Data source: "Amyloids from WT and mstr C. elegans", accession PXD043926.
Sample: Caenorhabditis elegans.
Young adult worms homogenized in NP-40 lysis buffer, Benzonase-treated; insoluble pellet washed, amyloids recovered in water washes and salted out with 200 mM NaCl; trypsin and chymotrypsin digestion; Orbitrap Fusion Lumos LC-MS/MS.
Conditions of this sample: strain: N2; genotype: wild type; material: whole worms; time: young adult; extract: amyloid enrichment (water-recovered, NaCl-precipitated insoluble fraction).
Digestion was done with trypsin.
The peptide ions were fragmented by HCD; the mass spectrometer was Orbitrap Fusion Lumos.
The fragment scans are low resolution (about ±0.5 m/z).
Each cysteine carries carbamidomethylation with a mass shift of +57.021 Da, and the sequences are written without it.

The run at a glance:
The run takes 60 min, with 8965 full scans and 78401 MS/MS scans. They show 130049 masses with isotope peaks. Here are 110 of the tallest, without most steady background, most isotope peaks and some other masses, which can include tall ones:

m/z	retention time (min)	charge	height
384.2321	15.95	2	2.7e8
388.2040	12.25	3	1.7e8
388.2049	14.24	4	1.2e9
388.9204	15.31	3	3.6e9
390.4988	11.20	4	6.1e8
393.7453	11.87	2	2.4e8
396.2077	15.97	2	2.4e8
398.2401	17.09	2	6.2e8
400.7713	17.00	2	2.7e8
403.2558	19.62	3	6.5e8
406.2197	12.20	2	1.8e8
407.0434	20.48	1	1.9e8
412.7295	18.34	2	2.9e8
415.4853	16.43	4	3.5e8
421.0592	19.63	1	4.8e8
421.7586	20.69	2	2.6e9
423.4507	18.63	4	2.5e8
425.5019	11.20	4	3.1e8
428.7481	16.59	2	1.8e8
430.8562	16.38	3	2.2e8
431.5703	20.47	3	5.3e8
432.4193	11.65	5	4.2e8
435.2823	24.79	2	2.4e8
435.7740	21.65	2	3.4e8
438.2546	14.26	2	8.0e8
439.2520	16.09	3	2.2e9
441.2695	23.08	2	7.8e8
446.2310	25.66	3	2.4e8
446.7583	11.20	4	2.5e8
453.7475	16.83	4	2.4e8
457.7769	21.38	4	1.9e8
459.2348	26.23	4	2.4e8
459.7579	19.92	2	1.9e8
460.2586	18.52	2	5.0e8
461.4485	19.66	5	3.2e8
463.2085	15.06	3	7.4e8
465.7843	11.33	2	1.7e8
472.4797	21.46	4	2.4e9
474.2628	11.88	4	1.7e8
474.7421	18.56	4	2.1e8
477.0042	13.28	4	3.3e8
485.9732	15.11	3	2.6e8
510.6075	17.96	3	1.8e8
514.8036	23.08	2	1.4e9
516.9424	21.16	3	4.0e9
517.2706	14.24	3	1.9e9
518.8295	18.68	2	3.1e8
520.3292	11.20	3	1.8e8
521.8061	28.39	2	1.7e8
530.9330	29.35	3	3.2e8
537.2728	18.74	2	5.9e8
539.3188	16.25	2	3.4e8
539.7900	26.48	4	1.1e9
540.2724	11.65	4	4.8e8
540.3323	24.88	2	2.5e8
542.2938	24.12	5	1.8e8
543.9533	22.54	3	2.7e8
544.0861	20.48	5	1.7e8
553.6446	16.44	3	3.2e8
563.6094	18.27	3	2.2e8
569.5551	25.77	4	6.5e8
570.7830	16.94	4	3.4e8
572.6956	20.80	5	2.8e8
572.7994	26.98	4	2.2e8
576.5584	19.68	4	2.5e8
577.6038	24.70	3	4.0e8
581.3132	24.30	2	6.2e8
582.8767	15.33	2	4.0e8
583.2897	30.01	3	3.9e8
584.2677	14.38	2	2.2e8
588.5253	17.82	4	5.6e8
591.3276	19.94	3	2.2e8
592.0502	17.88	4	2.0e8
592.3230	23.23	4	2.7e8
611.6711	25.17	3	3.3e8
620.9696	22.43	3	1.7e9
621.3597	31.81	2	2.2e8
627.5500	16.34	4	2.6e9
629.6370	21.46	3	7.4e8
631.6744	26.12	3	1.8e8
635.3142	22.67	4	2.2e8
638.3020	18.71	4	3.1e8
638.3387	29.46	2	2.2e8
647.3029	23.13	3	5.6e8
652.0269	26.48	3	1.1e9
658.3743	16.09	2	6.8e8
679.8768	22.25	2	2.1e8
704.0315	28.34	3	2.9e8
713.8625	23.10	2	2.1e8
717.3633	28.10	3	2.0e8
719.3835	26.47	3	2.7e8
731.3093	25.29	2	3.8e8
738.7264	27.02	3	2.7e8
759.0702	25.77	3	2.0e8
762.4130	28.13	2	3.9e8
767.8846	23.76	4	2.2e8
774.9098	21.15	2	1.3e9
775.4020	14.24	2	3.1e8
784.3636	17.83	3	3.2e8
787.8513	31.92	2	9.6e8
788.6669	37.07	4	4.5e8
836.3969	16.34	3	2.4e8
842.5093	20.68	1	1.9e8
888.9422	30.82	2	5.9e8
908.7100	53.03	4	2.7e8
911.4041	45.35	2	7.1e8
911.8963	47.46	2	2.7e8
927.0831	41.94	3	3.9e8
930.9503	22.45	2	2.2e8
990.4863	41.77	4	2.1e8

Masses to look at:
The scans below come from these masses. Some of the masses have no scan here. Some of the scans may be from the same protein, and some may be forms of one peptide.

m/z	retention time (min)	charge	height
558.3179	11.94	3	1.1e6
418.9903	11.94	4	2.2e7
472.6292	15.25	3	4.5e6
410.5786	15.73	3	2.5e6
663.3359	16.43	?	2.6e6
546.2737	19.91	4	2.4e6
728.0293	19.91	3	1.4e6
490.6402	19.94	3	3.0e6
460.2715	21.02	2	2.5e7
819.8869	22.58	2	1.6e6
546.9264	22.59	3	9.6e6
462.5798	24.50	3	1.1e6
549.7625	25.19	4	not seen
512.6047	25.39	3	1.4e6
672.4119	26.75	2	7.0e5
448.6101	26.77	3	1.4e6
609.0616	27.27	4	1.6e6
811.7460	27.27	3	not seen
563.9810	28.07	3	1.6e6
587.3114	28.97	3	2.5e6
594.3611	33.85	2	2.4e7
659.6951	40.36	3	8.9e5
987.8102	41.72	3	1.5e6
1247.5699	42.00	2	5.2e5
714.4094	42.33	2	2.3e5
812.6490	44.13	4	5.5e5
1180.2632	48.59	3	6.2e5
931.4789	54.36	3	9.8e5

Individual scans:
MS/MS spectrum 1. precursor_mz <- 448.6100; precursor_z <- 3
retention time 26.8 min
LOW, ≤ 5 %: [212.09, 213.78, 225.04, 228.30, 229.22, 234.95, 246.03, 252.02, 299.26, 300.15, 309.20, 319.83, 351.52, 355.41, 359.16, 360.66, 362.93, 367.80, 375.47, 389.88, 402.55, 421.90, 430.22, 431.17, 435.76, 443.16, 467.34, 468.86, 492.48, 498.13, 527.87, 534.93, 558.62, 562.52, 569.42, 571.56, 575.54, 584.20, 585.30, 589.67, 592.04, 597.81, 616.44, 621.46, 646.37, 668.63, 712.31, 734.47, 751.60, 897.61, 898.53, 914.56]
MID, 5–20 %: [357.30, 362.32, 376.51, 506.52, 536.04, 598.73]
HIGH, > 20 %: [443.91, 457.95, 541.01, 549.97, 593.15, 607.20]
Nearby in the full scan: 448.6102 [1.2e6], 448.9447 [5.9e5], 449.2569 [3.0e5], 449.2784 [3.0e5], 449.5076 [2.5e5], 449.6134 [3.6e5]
Explained peaks: y2 at 246.03; y4 at 430.22; y5 at 593.15; b5^2+ at 319.83; b6 at 751.60; b6^2+ at 376.51; b7^2+ at 457.95; b8^2+ at 506.52; b9^2+ at 549.97; b10^2+ at 607.20; b9-H2O^2+ at 541.01; b10-NH3^2+ at 598.73
Shortlist:
  RIRVLLYPSNI (very high)
From: Large ribosomal subunit protein eL33 (rpl-35A, P49180)

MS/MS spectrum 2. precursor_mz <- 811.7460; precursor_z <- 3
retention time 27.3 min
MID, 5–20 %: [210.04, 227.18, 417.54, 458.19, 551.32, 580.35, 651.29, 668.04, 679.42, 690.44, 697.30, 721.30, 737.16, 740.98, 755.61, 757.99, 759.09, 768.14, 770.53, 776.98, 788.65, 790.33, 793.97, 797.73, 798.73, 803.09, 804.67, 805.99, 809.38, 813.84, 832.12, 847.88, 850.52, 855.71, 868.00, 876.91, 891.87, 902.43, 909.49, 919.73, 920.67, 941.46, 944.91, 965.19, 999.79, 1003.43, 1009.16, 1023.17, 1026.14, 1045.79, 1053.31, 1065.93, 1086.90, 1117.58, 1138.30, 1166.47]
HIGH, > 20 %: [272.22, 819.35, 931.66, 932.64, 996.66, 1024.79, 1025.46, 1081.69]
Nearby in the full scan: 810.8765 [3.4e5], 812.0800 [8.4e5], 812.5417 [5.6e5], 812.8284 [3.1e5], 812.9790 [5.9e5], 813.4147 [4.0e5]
Explained peaks: y6 at 690.44; y7 at 819.35; y9 at 1003.43; y10 at 1166.47; y13^2+ at 757.99; y15^2+ at 850.52; y16^2+ at 931.66; y17^2+ at 996.66; y18^2+ at 1025.46; y19^2+ at 1081.69; y20^2+ at 1138.30; b3 at 272.22; b9 at 919.73; b18^2+ at 1009.16; b9-NH3 at 902.43; p-H2O^3+ at 805.99; b9 13C at 920.67
Shortlist:
  SAILGEYGKGYKYAIECLNAGR (very high)
From: Short/branched chain specific acyl-CoA dehydrogenase, mitochondrial (acdh-1, H2KZG6)

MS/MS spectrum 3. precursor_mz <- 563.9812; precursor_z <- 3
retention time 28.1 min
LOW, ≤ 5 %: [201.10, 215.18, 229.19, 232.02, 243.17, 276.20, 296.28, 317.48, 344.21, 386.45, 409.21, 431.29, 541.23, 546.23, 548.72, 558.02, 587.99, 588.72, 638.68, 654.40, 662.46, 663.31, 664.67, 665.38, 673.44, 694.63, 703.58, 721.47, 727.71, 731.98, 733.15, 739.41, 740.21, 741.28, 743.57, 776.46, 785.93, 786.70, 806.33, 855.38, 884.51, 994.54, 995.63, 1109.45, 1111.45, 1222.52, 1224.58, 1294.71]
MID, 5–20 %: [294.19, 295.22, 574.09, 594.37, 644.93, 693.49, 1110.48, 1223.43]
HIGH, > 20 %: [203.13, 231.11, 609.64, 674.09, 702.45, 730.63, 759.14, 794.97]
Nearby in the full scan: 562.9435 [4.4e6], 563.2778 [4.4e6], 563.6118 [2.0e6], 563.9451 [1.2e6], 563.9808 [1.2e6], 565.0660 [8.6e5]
Explained peaks: y4 at 431.29; y5 at 594.37; y6 at 693.49; y10^2+ at 574.09; y11^2+ at 609.64; y12^2+ at 674.09; y13^2+ at 730.63; y14^2+ at 794.97; b2 at 231.11; b3 at 344.21; b7^2+ at 386.45; b8 at 884.51; y2-NH3 at 229.19; a2 at 203.13; y6 13C at 694.63
Shortlist:
  TEIEAARLLVYNAAR (very high)
From: Short/branched chain specific acyl-CoA dehydrogenase, mitochondrial (acdh-1, H2KZG6)

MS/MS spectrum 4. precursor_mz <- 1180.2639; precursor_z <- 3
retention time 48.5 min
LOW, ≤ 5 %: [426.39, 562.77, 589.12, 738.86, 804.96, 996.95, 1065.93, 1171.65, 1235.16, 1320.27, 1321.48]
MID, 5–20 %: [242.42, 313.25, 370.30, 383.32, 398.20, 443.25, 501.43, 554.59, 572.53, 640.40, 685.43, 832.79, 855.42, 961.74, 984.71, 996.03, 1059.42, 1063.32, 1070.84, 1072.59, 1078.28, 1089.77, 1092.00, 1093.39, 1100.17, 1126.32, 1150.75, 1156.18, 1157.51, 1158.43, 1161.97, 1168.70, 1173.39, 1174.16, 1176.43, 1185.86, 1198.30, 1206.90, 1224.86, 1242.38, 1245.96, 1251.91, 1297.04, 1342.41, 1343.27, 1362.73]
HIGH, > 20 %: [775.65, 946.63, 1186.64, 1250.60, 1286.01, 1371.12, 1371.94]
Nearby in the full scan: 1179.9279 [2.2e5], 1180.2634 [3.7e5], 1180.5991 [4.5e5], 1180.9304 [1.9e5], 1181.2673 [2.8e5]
Explained peaks: y12^2+ at 775.65; y15^2+ at 946.63; y21^2+ at 1286.01; y22^2+ at 1342.41; y23^2+ at 1371.12; b5 at 426.39; b6 at 554.59; b7 at 685.43; b9 at 855.42; b13 at 1224.86; b23^2+ at 1245.96; b12-NH3 at 1150.75
Shortlist:
  IAIGAQMIGLAQGCFDQTIPYLQQREQFGQR at M+1 (moderate)
  IAIGAQMIGLAQ[+0.9840]GCFDQTIPYLQQREQFGQR (very low)
From: Short/branched chain specific acyl-CoA dehydrogenase, mitochondrial (acdh-1, H2KZG6), if the peptide is right

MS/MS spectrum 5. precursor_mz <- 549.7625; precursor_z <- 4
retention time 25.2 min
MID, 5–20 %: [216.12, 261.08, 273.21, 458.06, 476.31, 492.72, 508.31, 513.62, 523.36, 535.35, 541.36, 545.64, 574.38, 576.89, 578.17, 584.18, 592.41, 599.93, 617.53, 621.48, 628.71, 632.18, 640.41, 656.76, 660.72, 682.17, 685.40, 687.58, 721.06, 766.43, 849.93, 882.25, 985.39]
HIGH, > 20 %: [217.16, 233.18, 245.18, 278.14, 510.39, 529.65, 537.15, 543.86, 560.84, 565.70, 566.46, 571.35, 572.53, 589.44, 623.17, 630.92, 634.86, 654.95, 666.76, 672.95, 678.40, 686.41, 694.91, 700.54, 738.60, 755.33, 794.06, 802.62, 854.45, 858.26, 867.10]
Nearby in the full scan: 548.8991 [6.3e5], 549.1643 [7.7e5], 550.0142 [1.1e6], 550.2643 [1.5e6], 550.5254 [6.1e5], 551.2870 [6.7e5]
Explained peaks: y4 at 508.31; y5 at 623.17; y8^2+ at 510.39; y9^2+ at 574.38; y10^2+ at 630.92; y11^2+ at 694.91; y12^2+ at 738.60; y13^2+ at 802.62; y14^2+ at 867.10; b2 at 278.14; b9^2+ at 589.44; b2-NH3 at 261.08
Shortlist:
  YNWEQSQLQHMKDYVAR (very high)
From: ABC transporter domain-containing protein (abcf-2, G5EFG4)

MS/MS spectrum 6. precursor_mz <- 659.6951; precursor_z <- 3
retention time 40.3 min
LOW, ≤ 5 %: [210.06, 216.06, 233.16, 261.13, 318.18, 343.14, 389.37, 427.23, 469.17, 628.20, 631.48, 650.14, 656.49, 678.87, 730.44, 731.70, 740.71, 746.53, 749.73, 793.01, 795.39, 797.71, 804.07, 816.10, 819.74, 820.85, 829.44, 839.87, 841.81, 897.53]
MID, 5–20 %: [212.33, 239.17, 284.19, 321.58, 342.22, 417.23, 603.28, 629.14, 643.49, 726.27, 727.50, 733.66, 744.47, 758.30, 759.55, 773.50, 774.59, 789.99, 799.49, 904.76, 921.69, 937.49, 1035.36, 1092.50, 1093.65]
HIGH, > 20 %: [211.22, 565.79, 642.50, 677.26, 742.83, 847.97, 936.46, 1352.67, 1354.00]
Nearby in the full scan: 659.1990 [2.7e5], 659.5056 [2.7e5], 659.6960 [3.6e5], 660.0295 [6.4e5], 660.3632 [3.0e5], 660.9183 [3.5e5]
Explained peaks: y5 at 642.50; y5^2+ at 321.58; y6 at 773.50; y7 at 936.46; y9 at 1092.50; y11 at 1352.67; y11^2+ at 677.26; y12^2+ at 742.83; y14^3+ at 565.79; b3 at 284.19; b11^2+ or y15^3+ at 603.28; y5 13C at 643.49; y7 13C at 937.49
Shortlist:
  AVIPLMPYGVYMPEKLR (very high)
From: Uncharacterized helicase C28H8.3 (C28H8.3, Q09475)

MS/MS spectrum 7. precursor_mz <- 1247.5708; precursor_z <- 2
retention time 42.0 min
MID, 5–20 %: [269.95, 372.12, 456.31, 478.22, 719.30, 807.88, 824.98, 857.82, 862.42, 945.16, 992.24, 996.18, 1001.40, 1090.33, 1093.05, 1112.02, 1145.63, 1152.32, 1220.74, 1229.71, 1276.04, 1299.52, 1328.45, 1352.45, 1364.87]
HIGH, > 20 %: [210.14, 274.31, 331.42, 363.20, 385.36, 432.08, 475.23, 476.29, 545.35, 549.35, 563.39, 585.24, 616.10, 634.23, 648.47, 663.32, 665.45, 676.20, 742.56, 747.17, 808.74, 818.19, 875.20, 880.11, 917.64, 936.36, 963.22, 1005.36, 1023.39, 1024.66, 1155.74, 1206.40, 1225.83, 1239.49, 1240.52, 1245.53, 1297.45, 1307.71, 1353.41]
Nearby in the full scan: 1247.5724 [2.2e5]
Explained peaks: y3 at 331.42; y4 at 478.22; y5 at 549.35; y8 at 808.74; y10 at 936.36; y11 at 1023.39; y13 at 1239.49; b2 at 274.31; b4 at 476.29; b5 at 563.39; b6 at 676.20; b7 at 747.17; y9-NH3 at 862.42; b5-H2O at 545.35; a7 at 719.30
Shortlist:
  LCSDSLASFCISESGAGSDAFALK at M+1 (very high)
From: Short/branched chain specific acyl-CoA dehydrogenase, mitochondrial (acdh-1, H2KZG6)

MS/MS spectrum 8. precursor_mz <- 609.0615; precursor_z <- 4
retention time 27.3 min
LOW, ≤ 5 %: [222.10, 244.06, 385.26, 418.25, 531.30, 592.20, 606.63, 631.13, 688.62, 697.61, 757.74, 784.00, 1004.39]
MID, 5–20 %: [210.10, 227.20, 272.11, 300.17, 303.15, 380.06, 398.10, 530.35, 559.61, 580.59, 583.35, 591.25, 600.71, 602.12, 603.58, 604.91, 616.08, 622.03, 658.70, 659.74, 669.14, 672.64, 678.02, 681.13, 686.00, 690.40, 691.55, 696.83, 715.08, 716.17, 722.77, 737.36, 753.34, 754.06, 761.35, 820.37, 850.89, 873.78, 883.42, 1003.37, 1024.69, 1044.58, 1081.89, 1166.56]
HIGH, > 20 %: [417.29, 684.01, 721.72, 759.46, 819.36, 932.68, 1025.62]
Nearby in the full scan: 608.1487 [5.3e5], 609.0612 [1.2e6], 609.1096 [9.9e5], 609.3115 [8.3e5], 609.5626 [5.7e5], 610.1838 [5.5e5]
Same neutral mass as scan 2, at another charge and at about the same time. Shared peaks include scan 2's b3, y6, y7, y10, y15^2+ and y19^2+.
Explained peaks: y3 at 303.15; y4 at 417.29; y5 at 530.35; y6 at 690.40; y7 at 819.36; y10 at 1166.56; y15^2+ at 850.89; y16^3+ at 622.03; y18^3+ at 684.01; y19^2+ at 1081.89; y19^3+ at 721.72; y20^3+ at 759.46; b3 at 272.11; b4 at 385.26; b13^2+ at 716.17; y4 13C at 418.25; y5 13C at 531.30; y6 13C at 691.55; y7 13C at 820.37
Shortlist:
  SAILGEYGKGYKYAIECLNAGR (very high)
From: Short/branched chain specific acyl-CoA dehydrogenase, mitochondrial (acdh-1, H2KZG6)

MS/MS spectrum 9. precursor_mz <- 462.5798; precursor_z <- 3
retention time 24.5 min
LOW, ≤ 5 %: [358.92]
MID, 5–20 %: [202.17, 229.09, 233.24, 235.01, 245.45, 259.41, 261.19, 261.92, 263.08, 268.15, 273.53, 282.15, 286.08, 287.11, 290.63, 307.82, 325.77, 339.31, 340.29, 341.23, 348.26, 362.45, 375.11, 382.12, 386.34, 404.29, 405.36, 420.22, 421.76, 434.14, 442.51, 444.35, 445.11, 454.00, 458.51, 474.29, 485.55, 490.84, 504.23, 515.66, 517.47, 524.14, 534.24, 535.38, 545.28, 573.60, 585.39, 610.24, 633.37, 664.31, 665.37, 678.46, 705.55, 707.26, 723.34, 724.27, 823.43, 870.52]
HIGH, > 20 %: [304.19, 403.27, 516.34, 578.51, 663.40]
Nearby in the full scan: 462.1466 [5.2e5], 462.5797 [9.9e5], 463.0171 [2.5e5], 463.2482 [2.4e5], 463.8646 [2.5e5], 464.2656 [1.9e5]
Explained peaks: y2 at 304.19; y3 at 403.27; y3^2+ at 202.17; y4 at 516.34; y5 at 663.40; y6 at 823.43; b5^2+ at 282.15; b6 at 723.34; b6^2+ at 362.45; b7 at 870.52; y2-NH3 at 287.11; y7-H2O^2+ at 454.00; b4-H2O at 444.35; y3 13C at 404.29; y4 13C at 517.47; y5 13C at 664.31; b6 13C at 724.27
Shortlist:
  YKGITCFIVER (high)
From: Short/branched chain specific acyl-CoA dehydrogenase, mitochondrial (acdh-1, H2KZG6)

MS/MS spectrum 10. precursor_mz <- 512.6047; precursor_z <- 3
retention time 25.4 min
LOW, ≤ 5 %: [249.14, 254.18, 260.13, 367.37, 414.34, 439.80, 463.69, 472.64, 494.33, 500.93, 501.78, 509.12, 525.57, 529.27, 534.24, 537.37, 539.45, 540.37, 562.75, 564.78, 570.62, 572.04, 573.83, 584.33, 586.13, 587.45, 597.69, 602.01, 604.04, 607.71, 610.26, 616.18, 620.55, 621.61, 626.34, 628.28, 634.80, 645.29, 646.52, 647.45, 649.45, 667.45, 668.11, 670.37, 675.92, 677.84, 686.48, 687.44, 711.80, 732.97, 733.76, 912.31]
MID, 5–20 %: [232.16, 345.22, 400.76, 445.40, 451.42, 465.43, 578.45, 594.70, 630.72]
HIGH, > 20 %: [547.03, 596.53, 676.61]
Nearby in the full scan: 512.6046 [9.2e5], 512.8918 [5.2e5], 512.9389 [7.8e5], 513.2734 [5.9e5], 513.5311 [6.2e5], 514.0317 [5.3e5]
Explained peaks: y2 at 232.16; y6 at 687.44; y8^2+ at 465.43; y9^2+ at 547.03; y10^2+ at 596.53; y11^2+ at 676.61; y12^2+ at 732.97; b3 at 345.22
Shortlist:
  ALCVYEIAVREGR (very high)
From: Uncharacterized helicase C28H8.3 (C28H8.3, Q09475)

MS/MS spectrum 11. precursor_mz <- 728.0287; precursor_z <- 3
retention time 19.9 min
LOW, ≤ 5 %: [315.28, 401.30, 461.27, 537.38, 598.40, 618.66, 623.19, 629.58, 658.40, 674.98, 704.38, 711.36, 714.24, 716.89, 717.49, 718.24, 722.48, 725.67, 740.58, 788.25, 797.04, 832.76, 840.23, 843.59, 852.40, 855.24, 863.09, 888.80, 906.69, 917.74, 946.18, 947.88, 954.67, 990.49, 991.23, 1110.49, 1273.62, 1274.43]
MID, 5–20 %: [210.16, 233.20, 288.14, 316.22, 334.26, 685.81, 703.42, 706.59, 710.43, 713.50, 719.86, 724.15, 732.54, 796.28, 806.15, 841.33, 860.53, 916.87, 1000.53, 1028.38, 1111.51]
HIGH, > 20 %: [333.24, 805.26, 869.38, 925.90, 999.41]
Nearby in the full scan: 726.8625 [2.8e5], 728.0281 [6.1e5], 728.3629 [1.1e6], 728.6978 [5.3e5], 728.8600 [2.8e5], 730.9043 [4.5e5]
Explained peaks: y3 at 461.27; y5 at 703.42; y8 at 1110.49; y9 at 1273.62; y12^2+ at 805.26; y14^2+ at 869.38; y16^2+ at 999.41; b6^2+ at 288.14; b13^2+ at 740.58; y2-NH3 or b3-NH3 at 316.22; y2 or b3 at 333.24; y12-H2O^2+ or y12-NH3^2+ at 796.28; y15^2+ or b16^2+ at 925.90; y5 13C at 704.38
Shortlist:
  GQFLGAPTHYDYENKKWK (very high)
From: Cytochrome c oxidase subunit 4 (cox-4, Q9U329)

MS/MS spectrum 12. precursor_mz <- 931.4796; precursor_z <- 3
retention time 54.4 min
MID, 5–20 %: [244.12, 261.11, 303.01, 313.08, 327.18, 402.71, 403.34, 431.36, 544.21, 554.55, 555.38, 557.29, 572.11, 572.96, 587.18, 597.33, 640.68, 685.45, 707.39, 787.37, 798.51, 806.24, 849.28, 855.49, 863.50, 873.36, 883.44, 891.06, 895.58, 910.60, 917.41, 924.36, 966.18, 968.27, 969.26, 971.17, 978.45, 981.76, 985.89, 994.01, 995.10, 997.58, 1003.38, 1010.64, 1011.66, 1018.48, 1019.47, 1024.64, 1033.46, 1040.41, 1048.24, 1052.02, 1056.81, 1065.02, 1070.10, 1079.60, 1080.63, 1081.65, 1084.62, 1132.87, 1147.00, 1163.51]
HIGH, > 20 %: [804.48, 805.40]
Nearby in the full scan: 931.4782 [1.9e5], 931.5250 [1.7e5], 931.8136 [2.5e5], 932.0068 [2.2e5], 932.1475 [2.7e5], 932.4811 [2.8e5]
Explained peaks: y2 at 303.01; y3 at 431.36; y5 at 707.39; y6 at 804.48; y6^2+ at 402.71; y7 at 917.41; y8 at 1018.48; b6 at 554.55; b7 at 685.45; b8 at 798.51; b9 at 855.49; y6 13C at 805.40
Shortlist:
  IAIGAQMIGLAQGCFDQTIPYLQQR (very high)
From: Short/branched chain specific acyl-CoA dehydrogenase, mitochondrial (acdh-1, H2KZG6)

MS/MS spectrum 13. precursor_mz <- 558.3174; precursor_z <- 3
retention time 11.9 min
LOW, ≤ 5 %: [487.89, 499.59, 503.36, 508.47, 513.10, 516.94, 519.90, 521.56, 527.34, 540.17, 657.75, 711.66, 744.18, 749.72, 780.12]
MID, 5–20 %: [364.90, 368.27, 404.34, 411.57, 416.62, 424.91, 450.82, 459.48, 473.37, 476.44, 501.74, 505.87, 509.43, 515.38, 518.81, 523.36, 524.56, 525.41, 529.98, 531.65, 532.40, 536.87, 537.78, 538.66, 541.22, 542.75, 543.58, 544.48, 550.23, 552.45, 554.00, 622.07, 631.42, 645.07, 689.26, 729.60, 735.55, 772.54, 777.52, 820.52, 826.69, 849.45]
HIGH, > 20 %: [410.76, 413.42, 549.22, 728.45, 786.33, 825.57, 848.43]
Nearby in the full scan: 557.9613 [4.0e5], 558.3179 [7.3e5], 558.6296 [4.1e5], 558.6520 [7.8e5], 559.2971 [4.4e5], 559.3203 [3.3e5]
Explained peaks: y4 at 473.37; y6 at 631.42; y7 at 728.45; y7^2+ at 364.90; y8 at 825.57; y8^2+ at 413.42; b6^2+ at 368.27; b7 at 848.43; b7^2+ at 424.91; p-H2O^3+ at 552.45; y7 13C at 729.60; y8 13C at 826.69; b7 13C at 849.45
Shortlist:
  AKFHHNIPPSALGKR (very high)
From: Large ribosomal subunit protein eL33 (rpl-35A, P49180)

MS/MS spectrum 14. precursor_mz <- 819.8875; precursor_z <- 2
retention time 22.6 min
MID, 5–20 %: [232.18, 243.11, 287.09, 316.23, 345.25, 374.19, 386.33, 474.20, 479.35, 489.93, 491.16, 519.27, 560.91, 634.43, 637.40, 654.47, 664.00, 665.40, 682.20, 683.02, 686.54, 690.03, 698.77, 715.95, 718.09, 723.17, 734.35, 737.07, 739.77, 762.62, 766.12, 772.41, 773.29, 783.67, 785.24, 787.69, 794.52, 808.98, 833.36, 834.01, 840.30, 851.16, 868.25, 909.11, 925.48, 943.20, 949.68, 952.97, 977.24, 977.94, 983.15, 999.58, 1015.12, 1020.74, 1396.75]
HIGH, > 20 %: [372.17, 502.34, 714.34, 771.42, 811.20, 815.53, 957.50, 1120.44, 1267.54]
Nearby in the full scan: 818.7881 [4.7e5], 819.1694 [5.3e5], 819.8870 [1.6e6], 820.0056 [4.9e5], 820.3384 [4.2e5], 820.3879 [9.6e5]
Explained peaks: y2 at 232.18; y4 at 374.19; y5 at 502.34; y7 at 714.34; y8 at 771.42; y8^2+ at 386.33; y9 at 957.50; y9^2+ at 479.35; y10 at 1120.44; y10^2+ at 560.91; y11 at 1267.54; y11^2+ at 634.43; y12 at 1396.75; y12^2+ at 698.77; b3 at 243.11; b4 at 372.17; b5 at 519.27; b6 at 682.20; b7 at 868.25; b8 at 925.48; y12-H2O^2+ at 690.03; a5 at 491.16; p-H2O^2+ at 811.20; b6 13C at 683.02; y8 13C at 772.41
Shortlist:
  GGQEFYWGPDKAAGR (very high)
From: Cytochrome c oxidase subunit 4 (cox-4, Q9U329)

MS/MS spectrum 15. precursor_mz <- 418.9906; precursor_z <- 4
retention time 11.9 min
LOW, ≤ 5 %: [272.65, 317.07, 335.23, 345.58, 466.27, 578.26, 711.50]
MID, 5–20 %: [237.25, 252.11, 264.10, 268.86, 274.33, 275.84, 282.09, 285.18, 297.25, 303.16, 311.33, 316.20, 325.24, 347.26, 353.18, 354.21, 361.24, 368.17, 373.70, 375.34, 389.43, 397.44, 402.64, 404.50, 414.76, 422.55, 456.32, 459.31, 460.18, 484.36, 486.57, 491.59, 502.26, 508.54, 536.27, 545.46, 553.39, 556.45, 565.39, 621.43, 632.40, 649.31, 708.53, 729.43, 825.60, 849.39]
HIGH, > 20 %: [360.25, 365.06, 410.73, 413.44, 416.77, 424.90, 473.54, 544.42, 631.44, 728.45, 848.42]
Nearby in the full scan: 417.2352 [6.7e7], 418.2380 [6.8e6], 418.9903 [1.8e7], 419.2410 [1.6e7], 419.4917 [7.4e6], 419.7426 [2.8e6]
Same neutral mass as scan 13, in a different charge state and at about the same time. The peaks in common include that scan's b6^2+, b7, b7^2+, y6, y7, y7^2+, y8 and y8^2+.
Explained peaks: y3 at 360.25; y4^2+ at 237.25; y5 at 544.42; y6 at 631.44; y7 at 728.45; y7^2+ at 365.06; y8 at 825.60; y8^2+ at 413.44; y11^3+ at 397.44; b3 at 347.26; b4 at 484.36; b5 at 621.43; b5^2+ at 311.33; b6^2+ at 368.17; b7 at 848.42; b7^2+ at 424.90; b8^2+ at 473.54; b10^2+ at 565.39; y7-NH3 at 711.50; b4-H2O at 466.27; b10-H2O^2+ at 556.45; y3 13C at 361.24; y5 13C at 545.46; y6 13C at 632.40; y7 13C at 729.43; b7 13C at 849.39
Shortlist:
  AKFHHNIPPSALGKR (very high)
From: Large ribosomal subunit protein eL33 (rpl-35A, P49180)

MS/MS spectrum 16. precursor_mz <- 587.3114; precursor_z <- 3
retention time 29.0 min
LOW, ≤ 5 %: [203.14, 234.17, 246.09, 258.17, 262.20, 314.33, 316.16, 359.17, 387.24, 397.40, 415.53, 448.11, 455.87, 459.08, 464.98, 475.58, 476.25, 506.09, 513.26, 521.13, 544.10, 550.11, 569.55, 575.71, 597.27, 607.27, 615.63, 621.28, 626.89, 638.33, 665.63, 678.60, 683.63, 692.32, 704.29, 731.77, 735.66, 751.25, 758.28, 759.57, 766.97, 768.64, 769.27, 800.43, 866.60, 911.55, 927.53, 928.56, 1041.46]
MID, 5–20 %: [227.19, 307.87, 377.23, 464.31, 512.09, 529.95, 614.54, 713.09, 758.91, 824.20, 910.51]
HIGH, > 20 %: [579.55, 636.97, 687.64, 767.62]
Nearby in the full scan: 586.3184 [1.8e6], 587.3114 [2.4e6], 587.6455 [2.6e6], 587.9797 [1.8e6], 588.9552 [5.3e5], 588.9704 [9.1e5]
Explained peaks: y5 at 614.54; y5^2+ at 307.87; y8 at 927.53; y8^2+ at 464.31; y9^2+ at 529.95; y10^2+ at 579.55; y11^2+ at 636.97; y12^2+ at 687.64; y13^2+ at 767.62; y13^3+ at 512.09; y14^2+ at 824.20; b2 at 227.19; b3 at 387.24; y8-NH3 at 910.51; a3 at 359.17; y5 13C at 615.63; y8-NH3 13C at 911.55; y8 13C at 928.56
Shortlist:
  LLCTDVMPTDGLIRR (very high)
From: ABC transporter domain-containing protein (abcf-2, G5EFG4)

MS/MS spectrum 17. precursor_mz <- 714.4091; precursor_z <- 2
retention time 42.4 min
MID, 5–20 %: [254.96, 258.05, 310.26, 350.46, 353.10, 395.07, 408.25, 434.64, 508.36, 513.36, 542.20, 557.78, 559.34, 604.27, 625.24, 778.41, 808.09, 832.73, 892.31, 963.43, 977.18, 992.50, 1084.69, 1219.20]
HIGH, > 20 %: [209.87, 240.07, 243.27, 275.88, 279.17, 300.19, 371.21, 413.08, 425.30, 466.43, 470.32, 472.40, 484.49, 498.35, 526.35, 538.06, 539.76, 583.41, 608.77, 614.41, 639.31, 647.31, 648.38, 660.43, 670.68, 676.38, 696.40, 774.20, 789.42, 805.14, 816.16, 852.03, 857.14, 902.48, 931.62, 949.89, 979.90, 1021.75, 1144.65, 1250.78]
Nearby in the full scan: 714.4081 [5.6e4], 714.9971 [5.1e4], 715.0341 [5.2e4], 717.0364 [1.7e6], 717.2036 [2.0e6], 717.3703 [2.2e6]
Explained peaks: y4 at 472.40; y5 at 559.34; y6 at 660.43; y7 at 789.42; y8 at 902.48; y10 at 1144.65; b5 at 526.35; b6 at 639.31; b5-H2O at 508.36; a5 at 498.35
Shortlist:
  GLIELIETSPSLR (high)
From: Tropomodulin (unc-94, O01479)

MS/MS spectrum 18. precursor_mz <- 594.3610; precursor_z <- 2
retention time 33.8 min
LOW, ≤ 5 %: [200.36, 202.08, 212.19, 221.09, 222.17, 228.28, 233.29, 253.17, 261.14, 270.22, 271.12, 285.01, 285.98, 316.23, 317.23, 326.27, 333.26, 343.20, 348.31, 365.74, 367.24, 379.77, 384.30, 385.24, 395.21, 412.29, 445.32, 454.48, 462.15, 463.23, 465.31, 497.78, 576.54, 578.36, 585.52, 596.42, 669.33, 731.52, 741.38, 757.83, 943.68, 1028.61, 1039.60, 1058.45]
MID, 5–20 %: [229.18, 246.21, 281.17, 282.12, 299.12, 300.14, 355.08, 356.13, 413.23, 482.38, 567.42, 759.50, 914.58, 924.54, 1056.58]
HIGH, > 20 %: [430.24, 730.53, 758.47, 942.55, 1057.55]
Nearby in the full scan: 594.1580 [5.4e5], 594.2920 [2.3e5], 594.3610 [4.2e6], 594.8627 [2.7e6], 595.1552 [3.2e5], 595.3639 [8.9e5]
Explained peaks: y2 at 246.21; y3 at 333.26; y4 at 430.24; b2 at 270.22; b4 at 482.38; b6 at 758.47; b8 at 942.55; b9 at 1056.58; y2-NH3 at 229.18; y4-H2O at 412.29; y4-NH3 at 413.23; y9-NH3 at 1057.55; b2-NH3 at 253.17; b8-H2O at 924.54; a5 at 567.42; a6 at 730.53; a8 at 914.58; a9 at 1028.61; b6 13C at 759.50; b8 13C at 943.68; y9-NH3 13C at 1058.45
Shortlist:
  IRVLLYPSNI (very high)
From: Large ribosomal subunit protein eL33 (rpl-35A, P49180)

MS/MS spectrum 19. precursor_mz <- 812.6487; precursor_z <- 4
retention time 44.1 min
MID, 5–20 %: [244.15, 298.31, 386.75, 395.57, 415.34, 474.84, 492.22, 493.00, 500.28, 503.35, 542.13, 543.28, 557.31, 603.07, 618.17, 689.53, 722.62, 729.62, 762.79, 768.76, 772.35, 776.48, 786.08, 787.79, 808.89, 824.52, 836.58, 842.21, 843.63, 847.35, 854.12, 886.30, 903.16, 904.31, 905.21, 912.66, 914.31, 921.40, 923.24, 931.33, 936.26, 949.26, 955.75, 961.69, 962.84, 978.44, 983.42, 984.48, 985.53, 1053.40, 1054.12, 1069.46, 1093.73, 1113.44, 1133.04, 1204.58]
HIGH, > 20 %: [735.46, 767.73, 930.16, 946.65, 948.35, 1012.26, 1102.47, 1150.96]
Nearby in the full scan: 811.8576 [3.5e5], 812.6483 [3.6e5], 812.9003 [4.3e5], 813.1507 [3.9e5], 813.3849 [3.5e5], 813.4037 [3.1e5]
Explained peaks: y4 at 503.35; y5 at 618.17; y6 at 689.53; y7 at 836.58; y8 at 983.42; y14^2+ at 842.21; y16^2+ at 955.75; y19^2+ at 1102.47; y20^2+ at 1150.96; y20^3+ at 767.73; y26^3+ at 984.48; b2 at 298.31; b4 at 542.13; b7 at 847.35; b8 at 948.35; b8^2+ at 474.84; b18^2+ at 1012.26; b20^2+ at 1133.04; b6-H2O at 772.35; b8 13C at 949.26
Shortlist:
  HCEDFTGTPPPVNLLTENELFFADTVRK (very high)
From: Short/branched chain specific acyl-CoA dehydrogenase, mitochondrial (acdh-1, H2KZG6)

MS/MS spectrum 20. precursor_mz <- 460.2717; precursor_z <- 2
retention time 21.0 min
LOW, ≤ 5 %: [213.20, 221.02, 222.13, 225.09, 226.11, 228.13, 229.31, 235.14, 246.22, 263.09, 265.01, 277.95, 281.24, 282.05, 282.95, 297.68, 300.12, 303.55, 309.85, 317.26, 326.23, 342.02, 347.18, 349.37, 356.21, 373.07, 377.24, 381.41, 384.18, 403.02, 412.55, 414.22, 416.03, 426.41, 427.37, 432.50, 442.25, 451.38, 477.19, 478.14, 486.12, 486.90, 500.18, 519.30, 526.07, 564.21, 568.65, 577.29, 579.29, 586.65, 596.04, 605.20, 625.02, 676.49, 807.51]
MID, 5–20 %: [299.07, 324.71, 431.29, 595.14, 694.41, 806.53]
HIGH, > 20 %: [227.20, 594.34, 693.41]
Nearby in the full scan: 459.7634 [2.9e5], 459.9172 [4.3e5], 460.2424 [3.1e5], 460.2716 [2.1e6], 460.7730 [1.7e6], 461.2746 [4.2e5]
Against scan 3, this peptide measures about 770.39 Da lighter. Shared peaks include that scan's y4, y5 and y6.
Explained peaks: y3 at 317.26; y4 at 431.29; y5 at 594.34; y6 at 693.41; y7 at 806.53; b2 at 227.20; b3 at 326.23; y4-NH3 at 414.22; p-H2O^2+ at 451.38; y5 13C at 595.14; y6 13C at 694.41; y7 13C at 807.51
Shortlist:
  LLVYNAAR (very high)
From: Short/branched chain specific acyl-CoA dehydrogenase, mitochondrial (acdh-1, H2KZG6)

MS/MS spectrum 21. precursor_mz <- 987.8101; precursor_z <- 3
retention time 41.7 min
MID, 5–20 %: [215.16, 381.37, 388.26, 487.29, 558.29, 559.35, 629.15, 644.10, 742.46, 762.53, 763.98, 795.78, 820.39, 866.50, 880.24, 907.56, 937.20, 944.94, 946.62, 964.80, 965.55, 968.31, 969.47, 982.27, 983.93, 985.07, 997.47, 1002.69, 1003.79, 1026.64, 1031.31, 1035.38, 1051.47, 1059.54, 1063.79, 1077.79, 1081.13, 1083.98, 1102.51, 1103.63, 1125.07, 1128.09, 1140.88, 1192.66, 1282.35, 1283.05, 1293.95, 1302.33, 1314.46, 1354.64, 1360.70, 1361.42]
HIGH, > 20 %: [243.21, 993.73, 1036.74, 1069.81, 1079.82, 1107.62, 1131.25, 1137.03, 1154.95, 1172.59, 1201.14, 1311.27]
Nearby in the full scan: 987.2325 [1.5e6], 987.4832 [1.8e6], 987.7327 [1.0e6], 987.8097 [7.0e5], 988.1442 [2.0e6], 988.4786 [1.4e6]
Explained peaks: y7 at 968.31; y13^2+ at 880.24; y15^2+ at 993.73; y16^2+ at 1051.47; y17^2+ at 1079.82; y18^2+ at 1137.03; y21^2+ at 1282.35; y24^3+ at 944.94; b2 at 243.21; b18^2+ at 997.47; b4-H2O at 381.37; a2 at 215.16; y7 13C at 969.47
Shortlist:
  ELVGYGANGDNIYQDRLDYWYPAIR (high)
From: Cytochrome c oxidase subunit 4 (cox-4, Q9U329)

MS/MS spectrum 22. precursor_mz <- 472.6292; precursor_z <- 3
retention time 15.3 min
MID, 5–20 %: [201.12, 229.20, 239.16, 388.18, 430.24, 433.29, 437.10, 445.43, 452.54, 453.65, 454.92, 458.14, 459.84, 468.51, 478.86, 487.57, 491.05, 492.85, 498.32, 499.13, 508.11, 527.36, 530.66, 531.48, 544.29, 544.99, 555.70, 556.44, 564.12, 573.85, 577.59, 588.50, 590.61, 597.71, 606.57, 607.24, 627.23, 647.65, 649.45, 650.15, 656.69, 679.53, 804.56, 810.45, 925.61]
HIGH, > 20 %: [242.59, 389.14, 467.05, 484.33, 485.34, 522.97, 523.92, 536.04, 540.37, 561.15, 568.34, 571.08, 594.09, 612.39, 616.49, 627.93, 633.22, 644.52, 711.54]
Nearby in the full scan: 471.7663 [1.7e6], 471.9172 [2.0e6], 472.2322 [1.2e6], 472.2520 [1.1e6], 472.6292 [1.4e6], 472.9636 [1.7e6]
Explained peaks: y4 at 484.33; y4^2+ at 242.59; y5 at 612.39; y6 at 711.54; y7 at 810.45; y8 at 925.61; y9^2+ at 527.36; y10^2+ at 571.08; y11^2+ at 644.52; b7 at 804.56; y4 13C at 485.34
Shortlist:
  KFSKDVVKPLVR (very high)
From: Short/branched chain specific acyl-CoA dehydrogenase, mitochondrial (acdh-1, H2KZG6)

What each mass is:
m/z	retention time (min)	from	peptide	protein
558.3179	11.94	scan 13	AKFHHNIPPSALGKR	rpl-35A
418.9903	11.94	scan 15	AKFHHNIPPSALGKR	rpl-35A
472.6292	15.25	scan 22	KFSKDVVKPLVR	acdh-1
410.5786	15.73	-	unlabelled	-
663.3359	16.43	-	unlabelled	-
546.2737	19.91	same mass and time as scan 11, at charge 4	GQFLGAPTHYDYENKKWK	cox-4
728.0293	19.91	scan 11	GQFLGAPTHYDYENKKWK	cox-4
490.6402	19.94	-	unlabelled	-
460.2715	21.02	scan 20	LLVYNAAR	acdh-1
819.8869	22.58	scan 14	GGQEFYWGPDKAAGR	cox-4
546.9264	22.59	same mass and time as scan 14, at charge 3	GGQEFYWGPDKAAGR	cox-4
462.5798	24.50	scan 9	YKGITCFIVER	acdh-1
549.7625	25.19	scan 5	YNWEQSQLQHMKDYVAR	abcf-2
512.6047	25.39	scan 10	ALCVYEIAVREGR	C28H8.3
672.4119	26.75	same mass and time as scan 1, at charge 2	RIRVLLYPSNI	rpl-35A
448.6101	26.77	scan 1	RIRVLLYPSNI	rpl-35A
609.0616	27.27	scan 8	SAILGEYGKGYKYAIECLNAGR	acdh-1
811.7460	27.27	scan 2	SAILGEYGKGYKYAIECLNAGR	acdh-1
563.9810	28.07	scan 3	TEIEAARLLVYNAAR	acdh-1
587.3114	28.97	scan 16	LLCTDVMPTDGLIRR	abcf-2
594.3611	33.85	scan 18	IRVLLYPSNI	rpl-35A
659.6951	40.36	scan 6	AVIPLMPYGVYMPEKLR	C28H8.3
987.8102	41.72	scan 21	ELVGYGANGDNIYQDRLDYWYPAIR	cox-4
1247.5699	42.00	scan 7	LCSDSLASFCISESGAGSDAFALK at M+1	acdh-1
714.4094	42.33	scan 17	GLIELIETSPSLR	unc-94
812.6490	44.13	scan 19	HCEDFTGTPPPVNLLTENELFFADTVRK	acdh-1
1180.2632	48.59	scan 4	IAIGAQMIGLAQGCFDQTIPYLQQREQFGQR at M+1 (uncertain)	acdh-1, if the peptide is right
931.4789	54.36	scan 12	IAIGAQMIGLAQGCFDQTIPYLQQR	acdh-1

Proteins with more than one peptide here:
- Scans 1, 13, 15 and 18: 3 peptides of Large ribosomal subunit protein eL33 (rpl-35A, P49180). These scans cover residues 100-124 of its 124 residues.
- Scans 2, 3, 7, 8, 9, 12, 19, 20 and 22: 8 peptides of Short/branched chain specific acyl-CoA dehydrogenase, mitochondrial (acdh-1, H2KZG6). These scans cover residues 34-72, 157-180, 220-230, 264-310 and 332-346 of its 427 residues. Scan 4 may belong here too.
- Scans 5 and 16: 2 peptides of ABC transporter domain-containing protein (abcf-2, G5EFG4). These scans cover residues 326-342 and 440-454 of its 622 residues.
- Scans 6 and 10: 2 peptides of Uncharacterized helicase C28H8.3 (C28H8.3, Q09475). These scans cover residues 667-679 and 1007-1023 of its 1714 residues.
- Scans 11, 14 and 21: 3 peptides of Cytochrome c oxidase subunit 4 (cox-4, Q9U329). These scans cover residues 19-58 and 158-175 of its 175 residues.